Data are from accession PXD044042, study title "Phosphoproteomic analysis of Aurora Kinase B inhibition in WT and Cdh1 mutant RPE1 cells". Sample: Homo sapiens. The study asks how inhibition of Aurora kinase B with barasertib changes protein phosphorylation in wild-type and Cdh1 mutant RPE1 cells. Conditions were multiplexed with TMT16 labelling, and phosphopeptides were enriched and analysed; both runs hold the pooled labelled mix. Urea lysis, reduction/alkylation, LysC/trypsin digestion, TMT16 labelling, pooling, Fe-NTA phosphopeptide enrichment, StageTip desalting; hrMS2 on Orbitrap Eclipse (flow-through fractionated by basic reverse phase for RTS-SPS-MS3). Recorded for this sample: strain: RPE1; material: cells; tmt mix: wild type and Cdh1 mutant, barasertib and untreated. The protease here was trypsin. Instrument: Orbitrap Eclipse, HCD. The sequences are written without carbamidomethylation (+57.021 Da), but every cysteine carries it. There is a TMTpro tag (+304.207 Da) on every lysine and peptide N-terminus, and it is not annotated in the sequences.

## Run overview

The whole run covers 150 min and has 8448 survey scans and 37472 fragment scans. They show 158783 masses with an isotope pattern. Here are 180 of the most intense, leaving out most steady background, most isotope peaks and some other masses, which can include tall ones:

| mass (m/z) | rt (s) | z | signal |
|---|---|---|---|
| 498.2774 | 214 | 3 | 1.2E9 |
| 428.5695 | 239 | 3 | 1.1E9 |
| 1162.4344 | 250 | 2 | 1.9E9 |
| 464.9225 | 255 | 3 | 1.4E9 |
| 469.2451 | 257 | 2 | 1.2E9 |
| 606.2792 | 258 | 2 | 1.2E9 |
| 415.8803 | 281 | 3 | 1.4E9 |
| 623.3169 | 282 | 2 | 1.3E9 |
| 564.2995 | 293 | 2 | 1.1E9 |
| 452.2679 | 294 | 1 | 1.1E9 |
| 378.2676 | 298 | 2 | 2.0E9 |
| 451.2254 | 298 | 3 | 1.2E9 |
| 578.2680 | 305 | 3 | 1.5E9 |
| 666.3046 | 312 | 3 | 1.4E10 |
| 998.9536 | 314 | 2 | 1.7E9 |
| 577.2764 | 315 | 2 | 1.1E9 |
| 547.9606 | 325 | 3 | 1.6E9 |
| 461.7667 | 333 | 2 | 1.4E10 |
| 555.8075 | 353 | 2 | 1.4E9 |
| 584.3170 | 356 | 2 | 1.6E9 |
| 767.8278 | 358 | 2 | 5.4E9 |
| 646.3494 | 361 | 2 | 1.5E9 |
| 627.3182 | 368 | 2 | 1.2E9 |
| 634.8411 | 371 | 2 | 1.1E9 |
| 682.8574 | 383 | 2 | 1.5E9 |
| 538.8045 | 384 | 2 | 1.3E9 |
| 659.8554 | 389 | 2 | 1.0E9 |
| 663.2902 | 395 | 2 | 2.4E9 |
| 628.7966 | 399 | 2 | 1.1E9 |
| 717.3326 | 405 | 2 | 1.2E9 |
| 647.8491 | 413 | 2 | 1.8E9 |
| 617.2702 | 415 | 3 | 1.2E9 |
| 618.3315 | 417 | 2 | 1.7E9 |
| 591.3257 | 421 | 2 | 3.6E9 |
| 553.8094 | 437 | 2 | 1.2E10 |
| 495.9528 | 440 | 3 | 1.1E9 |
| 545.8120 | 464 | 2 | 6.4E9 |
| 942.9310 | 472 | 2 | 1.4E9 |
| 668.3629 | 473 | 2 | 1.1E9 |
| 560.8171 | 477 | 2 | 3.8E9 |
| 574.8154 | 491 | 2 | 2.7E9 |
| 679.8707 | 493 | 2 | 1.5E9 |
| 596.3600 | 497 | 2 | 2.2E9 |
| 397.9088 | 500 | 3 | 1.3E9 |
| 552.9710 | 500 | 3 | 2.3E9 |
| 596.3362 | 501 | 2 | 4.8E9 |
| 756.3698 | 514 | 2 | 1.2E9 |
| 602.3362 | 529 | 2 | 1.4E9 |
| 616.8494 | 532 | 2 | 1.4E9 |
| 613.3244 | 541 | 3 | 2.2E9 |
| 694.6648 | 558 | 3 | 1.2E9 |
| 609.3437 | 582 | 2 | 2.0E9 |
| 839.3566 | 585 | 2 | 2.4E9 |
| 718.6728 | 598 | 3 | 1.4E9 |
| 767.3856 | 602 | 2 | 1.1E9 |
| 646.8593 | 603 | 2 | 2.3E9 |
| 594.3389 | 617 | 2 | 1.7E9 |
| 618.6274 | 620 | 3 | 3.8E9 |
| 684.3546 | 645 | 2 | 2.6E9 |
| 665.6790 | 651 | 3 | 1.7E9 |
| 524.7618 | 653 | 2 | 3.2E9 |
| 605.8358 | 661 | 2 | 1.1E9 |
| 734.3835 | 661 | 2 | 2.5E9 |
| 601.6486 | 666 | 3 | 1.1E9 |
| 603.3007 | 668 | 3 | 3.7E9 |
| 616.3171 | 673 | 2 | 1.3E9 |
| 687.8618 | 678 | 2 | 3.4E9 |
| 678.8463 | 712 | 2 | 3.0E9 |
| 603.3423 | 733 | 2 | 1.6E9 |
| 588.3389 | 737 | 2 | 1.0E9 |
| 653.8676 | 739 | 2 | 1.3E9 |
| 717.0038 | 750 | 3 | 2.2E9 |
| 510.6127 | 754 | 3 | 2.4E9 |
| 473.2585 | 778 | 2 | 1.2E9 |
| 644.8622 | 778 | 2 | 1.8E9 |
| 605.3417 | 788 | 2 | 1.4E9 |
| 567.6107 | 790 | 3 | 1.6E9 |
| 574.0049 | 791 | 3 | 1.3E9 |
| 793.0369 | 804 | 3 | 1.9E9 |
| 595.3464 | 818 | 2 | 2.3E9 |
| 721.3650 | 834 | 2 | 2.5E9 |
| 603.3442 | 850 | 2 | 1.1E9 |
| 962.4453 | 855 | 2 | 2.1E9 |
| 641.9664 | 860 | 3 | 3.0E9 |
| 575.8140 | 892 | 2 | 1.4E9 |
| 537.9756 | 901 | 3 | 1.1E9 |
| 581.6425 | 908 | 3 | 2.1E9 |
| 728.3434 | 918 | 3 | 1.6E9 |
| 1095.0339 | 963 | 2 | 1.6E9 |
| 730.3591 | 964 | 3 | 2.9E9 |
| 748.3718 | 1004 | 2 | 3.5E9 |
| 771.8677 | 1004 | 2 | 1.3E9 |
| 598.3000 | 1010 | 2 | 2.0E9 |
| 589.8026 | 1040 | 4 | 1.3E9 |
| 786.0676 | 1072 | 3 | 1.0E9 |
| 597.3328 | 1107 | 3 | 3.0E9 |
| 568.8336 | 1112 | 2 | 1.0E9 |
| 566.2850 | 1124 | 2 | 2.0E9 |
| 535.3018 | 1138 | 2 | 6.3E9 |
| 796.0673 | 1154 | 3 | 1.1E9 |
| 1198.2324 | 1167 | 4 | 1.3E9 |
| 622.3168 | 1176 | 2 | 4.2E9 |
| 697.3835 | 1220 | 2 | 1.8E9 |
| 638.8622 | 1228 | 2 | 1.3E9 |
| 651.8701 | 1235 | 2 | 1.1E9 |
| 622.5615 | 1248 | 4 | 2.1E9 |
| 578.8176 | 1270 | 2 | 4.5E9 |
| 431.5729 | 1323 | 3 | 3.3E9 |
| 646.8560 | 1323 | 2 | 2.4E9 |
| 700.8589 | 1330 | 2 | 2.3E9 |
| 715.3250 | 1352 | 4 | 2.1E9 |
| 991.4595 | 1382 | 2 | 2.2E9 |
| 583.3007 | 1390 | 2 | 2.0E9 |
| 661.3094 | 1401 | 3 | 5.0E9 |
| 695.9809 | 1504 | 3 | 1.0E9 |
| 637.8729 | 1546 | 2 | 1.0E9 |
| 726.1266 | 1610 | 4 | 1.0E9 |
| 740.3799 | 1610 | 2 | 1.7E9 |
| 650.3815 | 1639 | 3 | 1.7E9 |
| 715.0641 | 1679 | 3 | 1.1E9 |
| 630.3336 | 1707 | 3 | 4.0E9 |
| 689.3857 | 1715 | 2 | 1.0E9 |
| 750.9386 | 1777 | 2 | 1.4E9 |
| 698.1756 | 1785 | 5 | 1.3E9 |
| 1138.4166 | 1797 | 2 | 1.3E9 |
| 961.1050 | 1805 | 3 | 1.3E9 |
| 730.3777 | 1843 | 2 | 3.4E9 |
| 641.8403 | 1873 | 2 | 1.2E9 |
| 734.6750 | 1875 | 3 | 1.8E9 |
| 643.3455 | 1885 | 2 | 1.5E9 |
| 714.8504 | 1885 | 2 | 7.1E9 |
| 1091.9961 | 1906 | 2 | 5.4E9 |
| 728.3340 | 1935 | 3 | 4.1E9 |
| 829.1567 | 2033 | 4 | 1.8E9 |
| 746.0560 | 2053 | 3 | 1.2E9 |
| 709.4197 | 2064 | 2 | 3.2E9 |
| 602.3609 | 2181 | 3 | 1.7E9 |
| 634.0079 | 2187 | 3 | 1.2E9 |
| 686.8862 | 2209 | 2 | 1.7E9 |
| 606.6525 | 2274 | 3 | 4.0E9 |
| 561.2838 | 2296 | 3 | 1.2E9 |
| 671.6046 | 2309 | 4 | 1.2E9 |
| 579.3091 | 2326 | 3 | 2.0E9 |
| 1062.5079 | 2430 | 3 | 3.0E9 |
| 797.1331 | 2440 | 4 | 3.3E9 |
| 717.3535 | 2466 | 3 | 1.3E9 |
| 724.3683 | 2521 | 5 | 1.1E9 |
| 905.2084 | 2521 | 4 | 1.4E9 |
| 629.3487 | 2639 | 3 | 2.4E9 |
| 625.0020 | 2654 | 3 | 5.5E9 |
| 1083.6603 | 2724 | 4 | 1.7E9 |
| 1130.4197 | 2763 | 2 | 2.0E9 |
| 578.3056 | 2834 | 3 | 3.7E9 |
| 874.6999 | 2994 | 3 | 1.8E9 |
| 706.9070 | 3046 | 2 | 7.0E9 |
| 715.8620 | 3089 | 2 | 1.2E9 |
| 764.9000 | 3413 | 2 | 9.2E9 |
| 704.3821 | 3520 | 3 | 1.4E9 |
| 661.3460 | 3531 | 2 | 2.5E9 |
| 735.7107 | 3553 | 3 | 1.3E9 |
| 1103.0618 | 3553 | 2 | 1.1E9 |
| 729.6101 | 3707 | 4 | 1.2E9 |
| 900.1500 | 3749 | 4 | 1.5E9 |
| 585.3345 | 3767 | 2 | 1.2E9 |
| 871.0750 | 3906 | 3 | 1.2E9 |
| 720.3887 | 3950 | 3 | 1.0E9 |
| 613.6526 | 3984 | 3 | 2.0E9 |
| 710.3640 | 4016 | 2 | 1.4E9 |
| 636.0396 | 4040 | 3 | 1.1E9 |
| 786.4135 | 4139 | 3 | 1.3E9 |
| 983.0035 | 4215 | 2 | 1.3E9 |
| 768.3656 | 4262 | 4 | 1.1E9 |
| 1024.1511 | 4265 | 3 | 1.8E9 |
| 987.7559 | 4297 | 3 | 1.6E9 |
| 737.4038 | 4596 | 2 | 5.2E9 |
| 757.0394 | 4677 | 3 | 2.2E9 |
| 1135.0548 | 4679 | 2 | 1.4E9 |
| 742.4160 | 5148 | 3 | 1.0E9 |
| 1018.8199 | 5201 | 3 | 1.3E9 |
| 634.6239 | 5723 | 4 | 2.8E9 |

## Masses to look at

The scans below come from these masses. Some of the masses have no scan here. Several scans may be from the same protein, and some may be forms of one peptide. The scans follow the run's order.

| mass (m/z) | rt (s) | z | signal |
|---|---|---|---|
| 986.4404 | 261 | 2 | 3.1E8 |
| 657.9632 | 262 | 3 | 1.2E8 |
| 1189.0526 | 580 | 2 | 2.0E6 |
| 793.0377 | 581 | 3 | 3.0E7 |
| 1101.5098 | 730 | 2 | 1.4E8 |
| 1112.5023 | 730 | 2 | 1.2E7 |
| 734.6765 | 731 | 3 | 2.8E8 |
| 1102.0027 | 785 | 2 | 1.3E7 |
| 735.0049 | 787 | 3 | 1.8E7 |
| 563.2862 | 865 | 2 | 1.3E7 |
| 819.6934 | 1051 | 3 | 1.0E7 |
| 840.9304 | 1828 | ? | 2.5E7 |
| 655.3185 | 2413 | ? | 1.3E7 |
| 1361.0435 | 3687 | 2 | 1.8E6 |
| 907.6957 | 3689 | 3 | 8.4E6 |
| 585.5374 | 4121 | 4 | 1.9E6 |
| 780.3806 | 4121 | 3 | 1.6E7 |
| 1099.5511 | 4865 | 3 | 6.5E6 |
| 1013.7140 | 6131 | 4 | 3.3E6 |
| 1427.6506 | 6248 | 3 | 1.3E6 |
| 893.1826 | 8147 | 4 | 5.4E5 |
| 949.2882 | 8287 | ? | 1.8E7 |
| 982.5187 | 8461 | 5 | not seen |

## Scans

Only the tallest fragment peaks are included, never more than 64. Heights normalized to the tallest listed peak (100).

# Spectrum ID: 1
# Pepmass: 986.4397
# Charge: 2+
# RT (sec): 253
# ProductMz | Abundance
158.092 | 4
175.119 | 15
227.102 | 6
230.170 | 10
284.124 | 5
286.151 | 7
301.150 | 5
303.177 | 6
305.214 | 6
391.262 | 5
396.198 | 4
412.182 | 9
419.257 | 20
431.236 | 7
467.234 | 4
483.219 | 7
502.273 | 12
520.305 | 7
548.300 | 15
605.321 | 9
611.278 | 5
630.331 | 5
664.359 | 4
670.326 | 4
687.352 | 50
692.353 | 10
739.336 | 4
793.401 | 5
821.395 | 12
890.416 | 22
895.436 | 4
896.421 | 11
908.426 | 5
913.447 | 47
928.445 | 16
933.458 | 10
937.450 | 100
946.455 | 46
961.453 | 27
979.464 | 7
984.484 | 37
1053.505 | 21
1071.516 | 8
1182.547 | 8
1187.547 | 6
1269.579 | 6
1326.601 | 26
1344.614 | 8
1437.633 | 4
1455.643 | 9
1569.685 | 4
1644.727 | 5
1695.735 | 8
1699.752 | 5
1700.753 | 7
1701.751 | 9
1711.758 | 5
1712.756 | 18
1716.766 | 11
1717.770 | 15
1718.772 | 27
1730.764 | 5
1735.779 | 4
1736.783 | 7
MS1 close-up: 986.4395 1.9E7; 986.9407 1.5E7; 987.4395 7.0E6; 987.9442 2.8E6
Candidate sequences:
* NEGSES(ph)APEGQAQQR (0.99)
Source protein: Y-box-binding protein 1 (YBX1, P67809)
Peaks accounted for: 158.092 = y1-NH3, 175.119 = y1, 227.102 = internal PE, 284.124 = internal PEG, 286.151 = y2-NH3, 303.177 = y2, 305.214 = whole tag, 391.262 = a1, 412.182 = internal PEGQ, 419.257 = b1, 431.236 = y3, 483.219 = internal PEGQA, 502.273 = y4, 520.305 = a2, 548.300 = b2, 605.321 = b3, 611.278 = internal PEGQAQ, 630.331 = y5, 664.359 = a4, 670.326 = y6-NH3, 687.352 = y6, 692.353 = b4, 793.401 = a5, 821.395 = b5, 890.416 = b6-H3PO4, 895.436 = y8-H2O, 896.421 = y8-NH3, 913.447 = y8, 937.450 = parent-H3PO4++, 961.453 = b7-H3PO4, 984.484 = y9, 1053.505 = y10-H3PO4, 1182.547 = y11-H3PO4, 1187.547 = b9-H3PO4, 1269.579 = y12-H3PO4, 1326.601 = y13-H3PO4, 1455.643 = y14-H3PO4

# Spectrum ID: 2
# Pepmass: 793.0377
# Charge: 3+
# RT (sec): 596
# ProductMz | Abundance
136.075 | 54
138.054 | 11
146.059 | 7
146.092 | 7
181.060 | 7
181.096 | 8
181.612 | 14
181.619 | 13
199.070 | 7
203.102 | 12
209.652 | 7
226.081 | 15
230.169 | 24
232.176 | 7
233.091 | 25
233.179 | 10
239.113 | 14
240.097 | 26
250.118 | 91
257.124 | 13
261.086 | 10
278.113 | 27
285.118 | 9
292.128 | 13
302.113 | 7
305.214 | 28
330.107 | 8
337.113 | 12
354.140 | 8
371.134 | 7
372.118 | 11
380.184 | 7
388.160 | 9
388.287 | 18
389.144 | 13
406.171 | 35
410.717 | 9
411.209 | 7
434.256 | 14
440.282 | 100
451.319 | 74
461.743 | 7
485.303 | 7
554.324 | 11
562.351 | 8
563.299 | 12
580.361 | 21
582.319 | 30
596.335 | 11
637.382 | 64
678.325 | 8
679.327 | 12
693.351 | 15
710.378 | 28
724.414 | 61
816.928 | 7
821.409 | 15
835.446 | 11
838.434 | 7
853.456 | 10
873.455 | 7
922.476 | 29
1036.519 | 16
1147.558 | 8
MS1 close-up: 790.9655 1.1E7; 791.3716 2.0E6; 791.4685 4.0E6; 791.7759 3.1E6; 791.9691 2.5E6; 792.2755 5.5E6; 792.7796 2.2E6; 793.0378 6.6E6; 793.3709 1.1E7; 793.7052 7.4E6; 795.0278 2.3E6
Candidate sequences:
* NYQQNYQNS(ph)ESGEK (0.99)
Source protein: Y-box-binding protein 1 (YBX1, P67809)
Peaks accounted for: 136.075 = imm. Y, 305.214 = whole tag, 406.171 = internal QNY, 451.319 = y1, 461.743 = y6-H3PO4++, 554.324 = a2, 562.351 = y2-H2O, 580.361 = y2, 582.319 = b2, 637.382 = y3, 693.351 = b3-NH3, 710.378 = b3, 724.414 = y4, 821.409 = b4-NH3, 835.446 = y5-H2O, 838.434 = b4, 853.456 = y5, 922.476 = y6-H3PO4, 1036.519 = y7-H3PO4

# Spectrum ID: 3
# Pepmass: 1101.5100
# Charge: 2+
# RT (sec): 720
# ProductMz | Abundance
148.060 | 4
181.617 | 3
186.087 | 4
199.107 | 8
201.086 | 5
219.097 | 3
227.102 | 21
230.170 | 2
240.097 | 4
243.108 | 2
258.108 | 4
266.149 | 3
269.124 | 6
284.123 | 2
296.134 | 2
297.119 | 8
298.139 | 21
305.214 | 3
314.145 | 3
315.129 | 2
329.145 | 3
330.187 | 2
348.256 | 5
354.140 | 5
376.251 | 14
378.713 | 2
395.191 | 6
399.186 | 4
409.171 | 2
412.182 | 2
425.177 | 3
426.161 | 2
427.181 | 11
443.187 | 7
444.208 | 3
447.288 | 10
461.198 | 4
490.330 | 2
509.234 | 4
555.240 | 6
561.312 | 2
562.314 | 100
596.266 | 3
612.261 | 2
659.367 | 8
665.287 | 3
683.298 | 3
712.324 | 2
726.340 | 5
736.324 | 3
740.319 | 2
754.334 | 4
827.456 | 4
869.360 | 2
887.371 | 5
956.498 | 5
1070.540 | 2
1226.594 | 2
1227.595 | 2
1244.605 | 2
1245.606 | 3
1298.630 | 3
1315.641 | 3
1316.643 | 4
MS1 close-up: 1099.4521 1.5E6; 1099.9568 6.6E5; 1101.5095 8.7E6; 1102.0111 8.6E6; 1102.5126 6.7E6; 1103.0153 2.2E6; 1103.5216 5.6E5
Candidate sequences:
* AADPPAENSSAPEAEQGGAE (0.99)
Source protein: Y-box-binding protein 1 (YBX1, P67809)
Peaks accounted for: 148.060 = y1, 186.087 = internal QG, 199.107 = internal PE-CO, 201.086 = y2-H2O, 219.097 = y2, 227.102 = internal PE, 243.108 = internal QGG, 258.108 = y3-H2O, 266.149 = internal PPA, 284.123 = internal ADP, 298.139 = internal PAE, 305.214 = whole tag, 314.145 = internal QGGA, 315.129 = y4-H2O, 329.145 = internal AEQ, 348.256 = a1, 376.251 = b1, 395.191 = internal PPAE, 412.182 = internal PAEN, 427.181 = internal PEAE, 443.187 = y5-H2O, 447.288 = b2, 461.198 = y5, 509.234 = internal PPAEN, 555.240 = internal PEAEQ, 562.314 = b3, 596.266 = internal PPAENS, 612.261 = internal PEAEQG, 659.367 = b4, 827.456 = b6, 869.360 = y9-H2O, 887.371 = y9, 956.498 = b7, 1070.540 = b8, 1226.594 = b10-H2O, 1227.595 = b10-H2O isotope, 1244.605 = b10, 1245.606 = b10 isotope, 1315.641 = b11, 1316.643 = b11 isotope

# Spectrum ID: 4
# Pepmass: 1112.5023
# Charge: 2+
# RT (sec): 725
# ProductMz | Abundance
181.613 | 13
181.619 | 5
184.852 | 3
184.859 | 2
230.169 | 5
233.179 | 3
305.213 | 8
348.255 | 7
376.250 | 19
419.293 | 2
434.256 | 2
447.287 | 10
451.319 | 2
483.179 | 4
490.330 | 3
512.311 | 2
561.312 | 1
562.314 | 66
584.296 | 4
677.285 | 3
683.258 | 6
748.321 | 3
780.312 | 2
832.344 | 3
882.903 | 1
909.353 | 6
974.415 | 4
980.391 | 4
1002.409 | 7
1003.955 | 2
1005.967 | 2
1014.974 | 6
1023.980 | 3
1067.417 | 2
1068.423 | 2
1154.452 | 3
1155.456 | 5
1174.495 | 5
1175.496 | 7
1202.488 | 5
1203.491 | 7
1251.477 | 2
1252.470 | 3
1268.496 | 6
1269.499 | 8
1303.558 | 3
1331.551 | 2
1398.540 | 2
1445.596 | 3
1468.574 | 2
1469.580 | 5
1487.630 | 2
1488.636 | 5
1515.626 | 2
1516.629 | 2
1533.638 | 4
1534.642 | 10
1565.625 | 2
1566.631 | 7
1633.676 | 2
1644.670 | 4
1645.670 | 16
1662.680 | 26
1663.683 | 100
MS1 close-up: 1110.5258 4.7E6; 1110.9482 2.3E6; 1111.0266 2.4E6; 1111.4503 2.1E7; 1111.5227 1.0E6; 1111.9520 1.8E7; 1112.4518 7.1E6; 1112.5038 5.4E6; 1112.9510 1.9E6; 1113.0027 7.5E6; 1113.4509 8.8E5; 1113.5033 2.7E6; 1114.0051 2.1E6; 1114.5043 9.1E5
Relative to scan 3, the neutral mass is about 21.98 Da heavier. Shared peaks include that scan's b1, b2 and b3. Shifted by that mass: that scan's y5 to 483.179, y9 to 909.353.
Candidate sequences:
* AADPPAENSSAPEAEQGGAE + a sodium ion in place of a proton (+21.982 Da) (site open) (0.90)
Source protein: Y-box-binding protein 1 (YBX1, P67809)
Peaks accounted for: 305.213 = whole tag, 348.255 = a1, 376.250 = b1, 419.293 = a2, 447.287 = b2, 483.179 = y5, 562.314 = b3, 683.258 = y7, 909.353 = y9, 980.391 = y10, 1067.417 = y11, 1068.423 = y11 isotope, 1154.452 = y12, 1251.477 = y13-NH3, 1252.470 = y13-NH3 isotope, 1268.496 = y13, 1269.499 = y13 isotope, 1468.574 = y15, 1565.625 = y16, 1644.670 = y17-H2O, 1662.680 = y17

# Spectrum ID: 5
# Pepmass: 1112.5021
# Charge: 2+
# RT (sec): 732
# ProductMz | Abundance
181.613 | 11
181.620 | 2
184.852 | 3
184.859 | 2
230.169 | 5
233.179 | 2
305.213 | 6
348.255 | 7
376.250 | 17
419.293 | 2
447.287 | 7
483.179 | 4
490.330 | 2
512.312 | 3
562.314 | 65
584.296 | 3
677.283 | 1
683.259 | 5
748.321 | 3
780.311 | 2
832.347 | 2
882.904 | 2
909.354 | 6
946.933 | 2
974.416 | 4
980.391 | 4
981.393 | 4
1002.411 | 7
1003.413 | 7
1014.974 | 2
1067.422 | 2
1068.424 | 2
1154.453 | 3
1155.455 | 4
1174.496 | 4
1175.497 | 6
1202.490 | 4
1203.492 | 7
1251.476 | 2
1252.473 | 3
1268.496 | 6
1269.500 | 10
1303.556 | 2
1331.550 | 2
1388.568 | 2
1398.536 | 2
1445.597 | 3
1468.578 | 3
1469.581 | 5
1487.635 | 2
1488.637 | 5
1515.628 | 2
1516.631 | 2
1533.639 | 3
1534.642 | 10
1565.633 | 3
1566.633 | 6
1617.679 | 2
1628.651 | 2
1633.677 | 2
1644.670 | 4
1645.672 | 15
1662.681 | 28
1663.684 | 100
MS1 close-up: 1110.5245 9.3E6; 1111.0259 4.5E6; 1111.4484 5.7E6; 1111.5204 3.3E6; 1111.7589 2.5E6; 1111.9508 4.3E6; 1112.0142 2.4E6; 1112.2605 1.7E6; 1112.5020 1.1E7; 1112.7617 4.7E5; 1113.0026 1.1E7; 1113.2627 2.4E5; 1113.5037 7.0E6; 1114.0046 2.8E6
The same precursor as scan 4 and at about the same time. The peaks in common include scan 4's y9, y10, y11, y12, y13, y15, y16 and y17.
Candidate sequences:
* AADPPAENSSAPEAEQGGAE + a sodium ion in place of a proton (+21.982 Da) (site open) (0.90)
Source protein: Y-box-binding protein 1 (YBX1, P67809)
Peaks accounted for: 305.213 = whole tag, 348.255 = a1, 376.250 = b1, 419.293 = a2, 447.287 = b2, 483.179 = y5, 562.314 = b3, 683.259 = y7, 909.354 = y9, 980.391 = y10, 981.393 = y10 isotope, 1067.422 = y11, 1068.424 = y11 isotope, 1154.453 = y12, 1155.455 = y12 isotope, 1251.476 = y13-NH3, 1252.473 = y13-NH3 isotope, 1268.496 = y13, 1269.500 = y13 isotope, 1468.578 = y15, 1469.581 = y15 isotope, 1565.633 = y16, 1644.670 = y17-H2O, 1662.681 = y17

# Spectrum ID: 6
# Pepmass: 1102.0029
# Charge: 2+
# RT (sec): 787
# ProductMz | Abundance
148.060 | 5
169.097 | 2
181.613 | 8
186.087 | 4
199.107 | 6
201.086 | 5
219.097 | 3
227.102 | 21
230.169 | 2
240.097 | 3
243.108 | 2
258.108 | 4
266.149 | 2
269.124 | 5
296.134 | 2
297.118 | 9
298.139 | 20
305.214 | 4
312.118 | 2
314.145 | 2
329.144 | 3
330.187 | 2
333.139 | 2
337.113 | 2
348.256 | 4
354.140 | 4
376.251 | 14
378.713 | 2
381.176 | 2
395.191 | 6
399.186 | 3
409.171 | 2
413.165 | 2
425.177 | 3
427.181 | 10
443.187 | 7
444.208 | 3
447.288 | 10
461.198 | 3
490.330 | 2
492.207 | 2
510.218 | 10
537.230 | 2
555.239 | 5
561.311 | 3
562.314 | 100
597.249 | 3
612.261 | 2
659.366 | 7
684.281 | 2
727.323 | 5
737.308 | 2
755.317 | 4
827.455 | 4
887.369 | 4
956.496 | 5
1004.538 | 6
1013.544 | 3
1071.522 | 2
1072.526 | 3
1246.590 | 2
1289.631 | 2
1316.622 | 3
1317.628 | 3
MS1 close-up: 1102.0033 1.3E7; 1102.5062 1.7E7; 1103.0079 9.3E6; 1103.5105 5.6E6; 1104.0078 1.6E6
Against scan 3, the neutral mass is about 0.99 Da heavier. Shared peaks include scan 3's b3, b4, b6, b7, y1, y2, y5 and y9. Shifted by that mass: scan 3's b8 to 1071.522, b11 to 1316.622.
Candidate sequences:
* AADPPAEN(deam)SSAPEAEQGGAE (0.99)
Source protein: Y-box-binding protein 1 (YBX1, P67809)
Peaks accounted for: 148.060 = y1, 169.097 = internal PA, 186.087 = internal QG, 199.107 = internal PE-CO, 201.086 = y2-H2O, 219.097 = y2, 227.102 = internal PE, 243.108 = internal QGG, 258.108 = y3-H2O, 266.149 = internal PPA, 298.139 = internal PAE, 305.214 = whole tag, 314.145 = internal QGGA, 329.144 = internal AEQ, 333.139 = y4, 348.256 = a1, 376.251 = b1, 381.176 = internal ADPP, 395.191 = internal PPAE, 413.165 = internal PAEN(deam), 427.181 = internal PEAE, 443.187 = y5-H2O, 447.288 = b2, 461.198 = y5, 510.218 = internal PPAEN(deam), 555.239 = internal PEAEQ, 562.314 = b3, 597.249 = internal PPAEN(deam)S, 612.261 = internal PEAEQG, 659.366 = b4, 827.455 = b6, 887.369 = y9, 956.496 = b7, 1071.522 = b8, 1072.526 = b8 isotope, 1316.622 = b11, 1317.628 = b11 isotope

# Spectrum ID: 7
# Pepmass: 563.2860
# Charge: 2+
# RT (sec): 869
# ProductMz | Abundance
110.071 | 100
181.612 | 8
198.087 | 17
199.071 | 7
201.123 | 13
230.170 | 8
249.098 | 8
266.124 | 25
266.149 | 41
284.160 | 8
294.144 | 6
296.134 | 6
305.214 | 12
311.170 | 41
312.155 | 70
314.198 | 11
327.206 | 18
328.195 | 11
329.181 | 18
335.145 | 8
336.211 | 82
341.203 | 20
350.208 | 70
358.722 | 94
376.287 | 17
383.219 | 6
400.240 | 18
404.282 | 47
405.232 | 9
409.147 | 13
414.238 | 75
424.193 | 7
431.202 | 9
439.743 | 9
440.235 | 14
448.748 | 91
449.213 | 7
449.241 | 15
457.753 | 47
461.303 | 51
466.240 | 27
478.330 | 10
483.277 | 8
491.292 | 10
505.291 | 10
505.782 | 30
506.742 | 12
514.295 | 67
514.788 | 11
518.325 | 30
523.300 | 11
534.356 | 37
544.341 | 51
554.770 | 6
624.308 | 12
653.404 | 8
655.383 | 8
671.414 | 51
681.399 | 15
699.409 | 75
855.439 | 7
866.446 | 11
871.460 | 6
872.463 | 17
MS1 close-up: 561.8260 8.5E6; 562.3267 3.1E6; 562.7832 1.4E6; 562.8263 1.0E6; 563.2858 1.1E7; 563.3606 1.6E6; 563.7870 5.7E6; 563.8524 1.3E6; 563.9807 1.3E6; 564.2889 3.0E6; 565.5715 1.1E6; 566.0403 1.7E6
Candidate sequences:
* VGTHQS(ph)L (0.99)
Source protein: Butyrophilin subfamily 2 member A1 (BTN2A1, Q7KYR7) (or a close relative)
Peaks accounted for: 110.071 = imm. H, 201.123 = y2-H3PO4, 266.124 = internal HQ, 296.134 = internal GTH, 305.214 = whole tag, 329.181 = y3-H3PO4, 341.203 = b4-H2O++, 350.208 = b4++, 376.287 = a1, 404.282 = b1, 405.232 = b5-H2O++, 409.147 = y3-H2O, 414.238 = b5++, 424.193 = internal GTHQ, 448.748 = b6-H3PO4++, 461.303 = b2, 466.240 = y4-H3PO4, 514.295 = parent-H3PO4++, 534.356 = a3, 544.341 = b3-H2O, 554.770 = parent-NH3++, 624.308 = y6-H3PO4, 671.414 = a4, 681.399 = b4-H2O, 699.409 = b4

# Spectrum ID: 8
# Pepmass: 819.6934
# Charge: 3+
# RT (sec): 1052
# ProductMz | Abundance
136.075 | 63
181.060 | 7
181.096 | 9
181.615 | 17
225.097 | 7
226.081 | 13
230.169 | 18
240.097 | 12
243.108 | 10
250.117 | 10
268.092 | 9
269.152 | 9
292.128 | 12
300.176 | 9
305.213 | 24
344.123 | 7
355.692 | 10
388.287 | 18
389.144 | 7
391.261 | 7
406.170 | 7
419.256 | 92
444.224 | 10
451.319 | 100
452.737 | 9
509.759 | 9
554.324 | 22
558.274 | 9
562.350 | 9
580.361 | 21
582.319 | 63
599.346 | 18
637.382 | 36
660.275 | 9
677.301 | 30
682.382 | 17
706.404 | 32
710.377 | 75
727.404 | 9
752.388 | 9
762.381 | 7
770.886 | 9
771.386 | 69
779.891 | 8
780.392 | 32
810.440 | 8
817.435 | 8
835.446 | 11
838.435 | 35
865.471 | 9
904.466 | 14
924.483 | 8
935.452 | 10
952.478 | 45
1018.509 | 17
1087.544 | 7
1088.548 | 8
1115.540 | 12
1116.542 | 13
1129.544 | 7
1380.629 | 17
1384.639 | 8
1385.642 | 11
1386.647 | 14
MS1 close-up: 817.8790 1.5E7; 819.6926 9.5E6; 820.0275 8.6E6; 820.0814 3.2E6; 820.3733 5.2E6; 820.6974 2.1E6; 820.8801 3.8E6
Relative to scan 2, the neutral mass is about 79.97 Da heavier. Recurring here: that scan's b2, b3, b4, y1, y2 and y3.
Candidate sequences:
* NYQQNYQNS(ph)ES(ph)GEK (0.99)
Source protein: Y-box-binding protein 1 (YBX1, P67809)
Peaks accounted for: 136.075 = imm. Y, 243.108 = internal QN, 292.128 = internal YQ, 305.213 = whole tag, 391.261 = a1, 406.170 = internal QNY, 419.256 = b1, 451.319 = y1, 554.324 = a2, 562.350 = y2-H2O, 580.361 = y2, 582.319 = b2, 637.382 = y3, 682.382 = a3, 706.404 = y4-H3PO4, 710.377 = b3, 810.440 = a4, 835.446 = y5-H3PO4, 838.435 = b4, 924.483 = a5, 935.452 = b5-NH3, 952.478 = b5, 1087.544 = a6, 1088.548 = a6 isotope, 1115.540 = b6, 1116.542 = b6 isotope

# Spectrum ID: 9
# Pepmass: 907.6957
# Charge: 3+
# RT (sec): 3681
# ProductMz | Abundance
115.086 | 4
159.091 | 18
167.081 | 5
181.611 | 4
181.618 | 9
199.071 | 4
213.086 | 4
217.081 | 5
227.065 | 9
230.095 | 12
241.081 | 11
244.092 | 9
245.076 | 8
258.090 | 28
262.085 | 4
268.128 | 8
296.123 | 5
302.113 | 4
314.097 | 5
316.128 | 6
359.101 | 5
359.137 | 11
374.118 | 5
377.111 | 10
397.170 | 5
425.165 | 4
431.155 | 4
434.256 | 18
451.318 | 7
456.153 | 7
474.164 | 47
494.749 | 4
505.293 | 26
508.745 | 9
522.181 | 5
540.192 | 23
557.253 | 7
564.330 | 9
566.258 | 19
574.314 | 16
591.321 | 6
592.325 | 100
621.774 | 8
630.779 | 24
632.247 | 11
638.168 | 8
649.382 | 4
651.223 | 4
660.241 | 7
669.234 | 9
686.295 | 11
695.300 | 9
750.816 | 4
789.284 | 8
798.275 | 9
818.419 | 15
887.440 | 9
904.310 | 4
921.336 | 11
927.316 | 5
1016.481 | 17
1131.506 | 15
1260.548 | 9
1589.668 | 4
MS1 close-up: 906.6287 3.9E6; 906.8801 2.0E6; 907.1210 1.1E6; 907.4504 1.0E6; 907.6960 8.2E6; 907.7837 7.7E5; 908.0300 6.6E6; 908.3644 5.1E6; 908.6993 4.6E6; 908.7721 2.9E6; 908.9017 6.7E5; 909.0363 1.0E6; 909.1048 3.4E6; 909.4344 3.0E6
Candidate sequences:
* EASPES(ph)EDEEEALPCTDWEN (0.99)
Source protein: Junction-mediating and -regulatory protein (JMY, Q8N9B5)
Peaks accounted for: 159.091 = imm. W, 199.071 = internal TD-H2O, 217.081 = internal TD, 230.095 = internal PC-CO, 244.092 = y2-H2O, 245.076 = y2-NH3, 258.090 = internal PC, 262.085 = internal CT, 302.113 = internal DW, 316.128 = internal WE, 359.101 = internal CTD-H2O, 359.137 = internal PCT, 374.118 = internal EDE, 377.111 = internal CTD, 431.155 = y3-NH3, 434.256 = b1, 474.164 = internal PCTD, 505.293 = b2, 564.330 = a3, 574.314 = b3-H2O, 592.325 = b3, 638.168 = internal PES(ph)ED, 660.241 = internal PCTDW, 789.284 = internal PCTDWE, 818.419 = b5, 887.440 = b6-H3PO4, 904.310 = y7-NH3, 921.336 = y7, 1016.481 = b7-H3PO4, 1131.506 = b8-H3PO4, 1260.548 = b9-H3PO4, 1589.668 = b12-H3PO4

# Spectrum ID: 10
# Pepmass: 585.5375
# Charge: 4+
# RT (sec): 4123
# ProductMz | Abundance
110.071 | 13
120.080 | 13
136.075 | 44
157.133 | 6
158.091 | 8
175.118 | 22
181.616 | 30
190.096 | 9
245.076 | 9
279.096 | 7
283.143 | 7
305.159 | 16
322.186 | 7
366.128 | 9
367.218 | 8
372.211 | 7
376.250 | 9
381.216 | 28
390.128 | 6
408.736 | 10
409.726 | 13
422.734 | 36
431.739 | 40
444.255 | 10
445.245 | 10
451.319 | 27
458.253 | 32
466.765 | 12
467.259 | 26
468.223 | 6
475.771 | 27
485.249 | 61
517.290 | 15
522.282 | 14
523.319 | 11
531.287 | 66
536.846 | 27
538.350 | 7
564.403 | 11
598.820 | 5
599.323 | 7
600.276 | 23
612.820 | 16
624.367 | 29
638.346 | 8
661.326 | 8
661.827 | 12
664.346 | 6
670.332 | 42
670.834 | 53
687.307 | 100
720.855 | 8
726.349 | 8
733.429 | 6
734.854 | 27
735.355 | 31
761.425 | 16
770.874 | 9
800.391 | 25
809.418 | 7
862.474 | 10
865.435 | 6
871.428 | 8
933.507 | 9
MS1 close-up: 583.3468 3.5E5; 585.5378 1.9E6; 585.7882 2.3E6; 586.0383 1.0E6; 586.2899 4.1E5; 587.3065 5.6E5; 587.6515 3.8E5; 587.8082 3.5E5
Candidate sequences:
* AFTHTAQYDEAISDYFR (0.99)
Source protein: Bifunctional purine biosynthesis protein ATIC (ATIC, P31939)
Peaks accounted for: 110.071 = imm. H, 120.080 = imm. F, 136.075 = imm. Y, 158.091 = y1-NH3, 175.118 = y1, 245.076 = internal DE, 279.096 = internal YD, 305.159 = y2-NH3, 322.186 = y2, 366.128 = internal SDY, 372.211 = b4-H2O++, 376.250 = b1, 381.216 = b4++, 422.734 = b5-H2O++, 431.739 = b5++, 458.253 = b6-H2O++, 467.259 = b6++, 468.223 = y3-NH3, 485.249 = y3, 522.282 = b7-H2O++, 523.319 = b2, 531.287 = b7++, 600.276 = y4, 612.820 = b8++, 624.367 = b3, 661.326 = b9-H2O++, 661.827 = b9-H2O++ isotope, 670.332 = b9++, 670.834 = b9++ isotope, 687.307 = y5, 733.429 = a4, 734.854 = b10++, 735.355 = b10++ isotope, 761.425 = b4, 800.391 = y6, 862.474 = b5, 871.428 = y7, 933.507 = b6

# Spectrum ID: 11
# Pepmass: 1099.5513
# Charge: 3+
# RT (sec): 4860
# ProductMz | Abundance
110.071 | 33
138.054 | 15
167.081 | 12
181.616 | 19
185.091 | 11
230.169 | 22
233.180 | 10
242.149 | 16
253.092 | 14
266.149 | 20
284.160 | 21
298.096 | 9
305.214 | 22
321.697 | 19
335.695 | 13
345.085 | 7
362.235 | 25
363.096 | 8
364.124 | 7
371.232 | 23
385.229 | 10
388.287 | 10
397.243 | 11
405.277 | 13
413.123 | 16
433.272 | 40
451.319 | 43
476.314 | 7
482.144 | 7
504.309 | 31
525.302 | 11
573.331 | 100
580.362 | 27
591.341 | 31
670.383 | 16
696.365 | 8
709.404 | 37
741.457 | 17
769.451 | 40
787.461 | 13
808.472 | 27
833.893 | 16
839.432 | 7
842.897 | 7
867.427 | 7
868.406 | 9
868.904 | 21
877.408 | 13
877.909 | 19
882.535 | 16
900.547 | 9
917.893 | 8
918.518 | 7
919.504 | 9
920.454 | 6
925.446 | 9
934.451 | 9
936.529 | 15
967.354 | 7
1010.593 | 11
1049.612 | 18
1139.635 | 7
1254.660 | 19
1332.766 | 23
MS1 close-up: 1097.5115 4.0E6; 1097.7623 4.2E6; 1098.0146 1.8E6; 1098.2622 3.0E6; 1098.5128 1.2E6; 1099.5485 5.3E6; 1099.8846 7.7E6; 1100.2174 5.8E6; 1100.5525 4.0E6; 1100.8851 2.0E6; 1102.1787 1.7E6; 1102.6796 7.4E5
Candidate sequences:
* GAAS(ph)PVLQEDHCDSLPSVLQVEEK (0.99)
Source protein: Junction-mediating and -regulatory protein (JMY, Q8N9B5)
Peaks accounted for: 110.071 = imm. H, 167.081 = internal PS-H2O, 185.091 = internal PS, 242.149 = internal LQ, 253.092 = internal DH, 266.149 = internal PSV-H2O, 284.160 = internal PSV, 298.096 = internal HC, 305.214 = whole tag, 345.085 = internal CDS-H2O, 362.235 = b1, 363.096 = internal CDS, 364.124 = internal S(ph)PV, 397.243 = internal LPSV, 405.277 = a2, 413.123 = internal DHC, 433.272 = b2, 451.319 = y1, 476.314 = a3, 504.309 = b3, 525.302 = internal PSVLQ, 573.331 = b4-H3PO4, 580.362 = y2, 670.383 = b5-H3PO4, 696.365 = b11-H3PO4++, 709.404 = y3, 769.451 = b6-H3PO4, 808.472 = y4, 833.893 = b13-H3PO4++, 839.432 = a6, 867.427 = b6, 877.408 = b14-H3PO4++, 877.909 = b14-H3PO4++ isotope, 882.535 = b7-H3PO4, 918.518 = y5-H2O, 919.504 = y5-NH3, 936.529 = y5, 1010.593 = b8-H3PO4, 1049.612 = y6, 1139.635 = b9-H3PO4, 1254.660 = b10-H3PO4, 1332.766 = y9

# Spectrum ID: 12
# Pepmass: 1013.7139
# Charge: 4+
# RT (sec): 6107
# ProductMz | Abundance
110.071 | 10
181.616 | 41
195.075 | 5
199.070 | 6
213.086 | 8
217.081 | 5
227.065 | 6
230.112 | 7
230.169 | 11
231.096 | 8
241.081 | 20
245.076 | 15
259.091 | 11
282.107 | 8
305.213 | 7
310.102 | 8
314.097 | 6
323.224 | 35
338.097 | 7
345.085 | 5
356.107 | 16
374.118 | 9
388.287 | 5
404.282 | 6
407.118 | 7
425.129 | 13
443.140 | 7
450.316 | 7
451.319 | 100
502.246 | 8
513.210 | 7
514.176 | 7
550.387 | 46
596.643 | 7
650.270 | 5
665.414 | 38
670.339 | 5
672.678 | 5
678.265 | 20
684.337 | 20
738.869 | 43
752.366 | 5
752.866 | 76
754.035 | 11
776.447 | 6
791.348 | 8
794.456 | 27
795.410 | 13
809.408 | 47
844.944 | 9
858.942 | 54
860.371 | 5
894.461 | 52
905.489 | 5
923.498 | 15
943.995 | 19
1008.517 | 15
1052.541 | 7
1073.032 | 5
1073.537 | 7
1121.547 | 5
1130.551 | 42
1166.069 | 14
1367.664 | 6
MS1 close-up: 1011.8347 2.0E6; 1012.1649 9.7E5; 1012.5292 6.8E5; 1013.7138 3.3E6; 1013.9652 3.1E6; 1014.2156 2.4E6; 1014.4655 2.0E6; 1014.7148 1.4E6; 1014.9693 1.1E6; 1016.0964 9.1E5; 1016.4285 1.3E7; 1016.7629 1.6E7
Candidate sequences: no peptide assigned

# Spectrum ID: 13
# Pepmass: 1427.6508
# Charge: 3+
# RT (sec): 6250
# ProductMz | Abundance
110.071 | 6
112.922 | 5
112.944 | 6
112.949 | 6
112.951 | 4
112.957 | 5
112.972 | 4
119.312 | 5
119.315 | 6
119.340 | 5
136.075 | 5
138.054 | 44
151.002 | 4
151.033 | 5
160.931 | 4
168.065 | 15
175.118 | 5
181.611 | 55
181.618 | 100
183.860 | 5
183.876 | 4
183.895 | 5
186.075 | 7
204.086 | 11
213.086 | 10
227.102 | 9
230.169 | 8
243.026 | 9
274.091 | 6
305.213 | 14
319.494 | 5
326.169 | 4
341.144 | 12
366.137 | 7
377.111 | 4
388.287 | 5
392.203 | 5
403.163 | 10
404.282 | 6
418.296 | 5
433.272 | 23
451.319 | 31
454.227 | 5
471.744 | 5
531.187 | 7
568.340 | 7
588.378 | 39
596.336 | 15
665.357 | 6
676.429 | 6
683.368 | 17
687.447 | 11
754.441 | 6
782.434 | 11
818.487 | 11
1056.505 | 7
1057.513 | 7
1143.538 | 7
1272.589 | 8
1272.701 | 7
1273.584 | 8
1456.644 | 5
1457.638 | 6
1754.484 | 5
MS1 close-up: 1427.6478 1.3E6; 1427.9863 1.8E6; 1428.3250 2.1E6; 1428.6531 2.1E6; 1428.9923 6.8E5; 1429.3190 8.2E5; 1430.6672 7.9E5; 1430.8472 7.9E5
Candidate sequences:
* QYSVCNSEDS(ph)PGSCEILYFNMGSPDQLMVHK (0.75)
* QYSVCNSEDSPGSCEILY(ph)FNMGSPDQLMVHK (0.05)
* none of these (0.20)
Positional isomers that this scan does not fully resolve.
Source protein: eIF-2-alpha kinase GCN2 (EIF2AK4, Q9P2K8), if the peptide is right
Peaks accounted for under the best match: 110.071 = imm. H, 136.075 = imm. Y, 305.213 = whole tag, 341.144 = internal PDQ, 377.111 = internal SCE, 403.163 = internal CEI, 433.272 = b1, 451.319 = y1, 454.227 = internal PDQL, 531.187 = internal PGSCE, 568.340 = a2, 588.378 = y2, 596.336 = b2, 665.357 = b3-H2O, 683.368 = b3, 687.447 = y3, 754.441 = a4, 782.434 = b4, 818.487 = y4, 1056.505 = b6, 1057.513 = b6 isotope, 1143.538 = b7, 1272.589 = b8, 1273.584 = b8 isotope, 1456.644 = b10-H3PO4, 1457.638 = b10-H3PO4 isotope

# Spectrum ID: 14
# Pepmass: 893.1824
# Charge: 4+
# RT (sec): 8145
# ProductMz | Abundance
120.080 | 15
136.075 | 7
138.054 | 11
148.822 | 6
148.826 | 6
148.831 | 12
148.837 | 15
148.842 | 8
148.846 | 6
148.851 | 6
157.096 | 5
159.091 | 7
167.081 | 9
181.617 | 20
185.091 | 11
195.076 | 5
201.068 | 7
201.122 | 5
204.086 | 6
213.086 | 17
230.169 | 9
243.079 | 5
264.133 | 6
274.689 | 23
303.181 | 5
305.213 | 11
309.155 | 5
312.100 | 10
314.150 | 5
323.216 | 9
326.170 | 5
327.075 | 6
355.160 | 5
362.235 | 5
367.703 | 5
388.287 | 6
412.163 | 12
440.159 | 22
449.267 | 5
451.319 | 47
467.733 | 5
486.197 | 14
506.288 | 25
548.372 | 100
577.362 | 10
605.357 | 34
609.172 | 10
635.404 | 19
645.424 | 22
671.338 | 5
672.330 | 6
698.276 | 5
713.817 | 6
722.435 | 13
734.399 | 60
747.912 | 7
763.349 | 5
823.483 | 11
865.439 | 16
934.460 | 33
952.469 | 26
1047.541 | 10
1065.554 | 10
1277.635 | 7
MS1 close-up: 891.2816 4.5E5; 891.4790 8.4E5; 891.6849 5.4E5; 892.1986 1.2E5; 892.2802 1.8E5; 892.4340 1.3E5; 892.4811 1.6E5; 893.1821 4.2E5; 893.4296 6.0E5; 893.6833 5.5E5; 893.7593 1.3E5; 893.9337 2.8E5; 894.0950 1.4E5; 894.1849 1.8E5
Candidate sequences:
* GSGVEMSLPDPSWDFS(ph)PPSFLETSSPK (0.70)
* GSGVEMSLPDPS(ph)WDFSPPSFLETSSPK (0.20)
* GSGVEMSLPDPSWDFSPPS(ph)FLETSSPK (0.10)
Positional isomers that this scan does not fully resolve.
Source protein: Peroxisome proliferator-activated receptor gamma coactivator-related protein 1 (PPRC1, Q5VV67)
Peaks accounted for under the best match: 120.080 = imm. F, 157.096 = internal GV, 159.091 = imm. W, 167.081 = internal PS-H2O, 185.091 = internal PS, 201.122 = internal SL, 213.086 = internal PD, 274.689 = y2++, 305.213 = whole tag, 326.170 = internal LPD, 362.235 = b1, 449.267 = b2, 451.319 = y1, 486.197 = internal DPSW, 506.288 = b3, 548.372 = y2, 577.362 = a4, 605.357 = b4, 635.404 = y3, 671.338 = internal PPSFLE, 698.276 = internal PDPSWD, 722.435 = y4, 734.399 = b5, 823.483 = y5, 865.439 = b6, 934.460 = b7-H2O, 952.469 = b7, 1047.541 = b8-H2O, 1065.554 = b8, 1277.635 = b10

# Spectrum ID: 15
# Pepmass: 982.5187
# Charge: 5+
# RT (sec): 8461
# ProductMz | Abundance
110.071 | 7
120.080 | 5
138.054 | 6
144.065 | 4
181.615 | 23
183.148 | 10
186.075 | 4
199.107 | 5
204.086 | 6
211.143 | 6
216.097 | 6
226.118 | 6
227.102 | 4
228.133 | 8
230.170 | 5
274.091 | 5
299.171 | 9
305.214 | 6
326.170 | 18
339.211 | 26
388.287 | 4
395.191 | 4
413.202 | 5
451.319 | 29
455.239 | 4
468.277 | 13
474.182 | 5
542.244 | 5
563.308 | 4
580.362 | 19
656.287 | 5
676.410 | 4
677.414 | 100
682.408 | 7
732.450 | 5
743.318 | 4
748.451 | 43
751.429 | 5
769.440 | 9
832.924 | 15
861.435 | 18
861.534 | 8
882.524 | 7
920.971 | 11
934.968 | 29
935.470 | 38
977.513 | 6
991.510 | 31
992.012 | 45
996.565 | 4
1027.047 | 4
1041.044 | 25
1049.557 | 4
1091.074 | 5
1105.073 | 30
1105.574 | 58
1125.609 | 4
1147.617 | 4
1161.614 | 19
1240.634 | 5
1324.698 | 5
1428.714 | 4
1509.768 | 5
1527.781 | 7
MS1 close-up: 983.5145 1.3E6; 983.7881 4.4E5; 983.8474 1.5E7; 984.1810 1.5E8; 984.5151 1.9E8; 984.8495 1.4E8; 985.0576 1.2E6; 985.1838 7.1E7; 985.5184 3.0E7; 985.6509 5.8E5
Candidate sequences:
* YITSLNEDSTVHGFLVQLPLDSENSINTEEVINAIAPEK (0.99)
Source protein: C-1-tetrahydrofolate synthase, cytoplasmic (MTHFD1, P11586)
Peaks accounted for: 110.071 = imm. H, 120.080 = imm. F, 183.148 = internal LP-CO, 199.107 = internal PE-CO, 211.143 = internal LP, 216.097 = internal NT, 227.102 = internal PE, 228.133 = internal LN, 299.171 = internal INA, 305.214 = whole tag, 326.170 = internal PLD, 339.211 = y3++, 413.202 = internal PLDS, 451.319 = y1, 455.239 = internal HGFL, 468.277 = b1, 474.182 = internal NTEE, 542.244 = internal PLDSE, 580.362 = y2, 656.287 = internal PLDSEN, 677.414 = y3, 682.408 = b3, 748.451 = y4, 751.429 = b4-H2O, 769.440 = b4, 832.924 = b12++, 861.435 = b13++, 861.534 = y5, 882.524 = b5, 934.968 = b14++, 935.470 = b14++ isotope, 991.510 = b15++, 992.012 = b15++ isotope, 996.565 = b6, 1041.044 = b16++, 1105.073 = b17++, 1105.574 = b17++ isotope, 1125.609 = b7, 1161.614 = b18++, 1240.634 = b8, 1428.714 = b10, 1509.768 = b11-H2O, 1527.781 = b11

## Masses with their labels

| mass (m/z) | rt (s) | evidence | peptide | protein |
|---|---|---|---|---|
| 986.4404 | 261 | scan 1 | NEGSES(ph)APEGQAQQR | YBX1 |
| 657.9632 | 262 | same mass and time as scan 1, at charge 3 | NEGSES(ph)APEGQAQQR | YBX1 |
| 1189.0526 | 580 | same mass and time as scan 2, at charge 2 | NYQQNYQNS(ph)ESGEK | YBX1 |
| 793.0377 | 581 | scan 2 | NYQQNYQNS(ph)ESGEK | YBX1 |
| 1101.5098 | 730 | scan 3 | AADPPAENSSAPEAEQGGAE | YBX1 |
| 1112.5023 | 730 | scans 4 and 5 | AADPPAENSSAPEAEQGGAE plus a sodium ion in place of a proton (+21.982 Da), site not determined | YBX1 |
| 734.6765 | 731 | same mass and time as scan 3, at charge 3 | AADPPAENSSAPEAEQGGAE | YBX1 |
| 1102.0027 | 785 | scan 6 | AADPPAEN(deam)SSAPEAEQGGAE | YBX1 |
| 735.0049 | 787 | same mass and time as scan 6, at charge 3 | AADPPAEN(deam)SSAPEAEQGGAE | YBX1 |
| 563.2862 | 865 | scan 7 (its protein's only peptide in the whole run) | VGTHQS(ph)L | BTN2A1 (or a close relative) (rests on one peptide) |
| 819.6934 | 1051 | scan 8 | NYQQNYQNS(ph)ES(ph)GEK | YBX1 |
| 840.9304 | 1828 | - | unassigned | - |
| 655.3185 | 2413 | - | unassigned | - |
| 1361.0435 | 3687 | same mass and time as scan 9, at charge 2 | EASPES(ph)EDEEEALPCTDWEN | JMY |
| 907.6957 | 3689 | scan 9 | EASPES(ph)EDEEEALPCTDWEN | JMY |
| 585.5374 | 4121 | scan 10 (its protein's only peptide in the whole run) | AFTHTAQYDEAISDYFR | ATIC (rests on one peptide) |
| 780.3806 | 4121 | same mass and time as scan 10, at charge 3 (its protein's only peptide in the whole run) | AFTHTAQYDEAISDYFR | ATIC (rests on one peptide) |
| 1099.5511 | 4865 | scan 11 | GAAS(ph)PVLQEDHCDSLPSVLQVEEK | JMY |
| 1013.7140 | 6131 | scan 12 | unassigned | - |
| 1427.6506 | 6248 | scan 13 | QYSVCNSEDS(ph)PGSCEILYFNMGSPDQLMVHK (uncertain) | EIF2AK4, if the peptide is right |
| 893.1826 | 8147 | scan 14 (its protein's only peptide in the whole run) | GSGVEMSLPDPSWDFS(ph)PPSFLETSSPK (site uncertain) | PPRC1 (rests on one peptide) |
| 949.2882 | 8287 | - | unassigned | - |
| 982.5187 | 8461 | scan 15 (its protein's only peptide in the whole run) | YITSLNEDSTVHGFLVQLPLDSENSINTEEVINAIAPEK | MTHFD1 (rests on one peptide) |

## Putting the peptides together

- Scans 1, 2, 3, 4, 5, 6 and 8: 3 peptides of Y-box-binding protein 1 (YBX1, P67809). These scans cover residues 157-185 and 305-324 of its 324 residues.
- Scans 9 and 11: 2 peptides of Junction-mediating and -regulatory protein (JMY, Q8N9B5). These scans cover residues 710-733 and 969-988 of its 988 residues.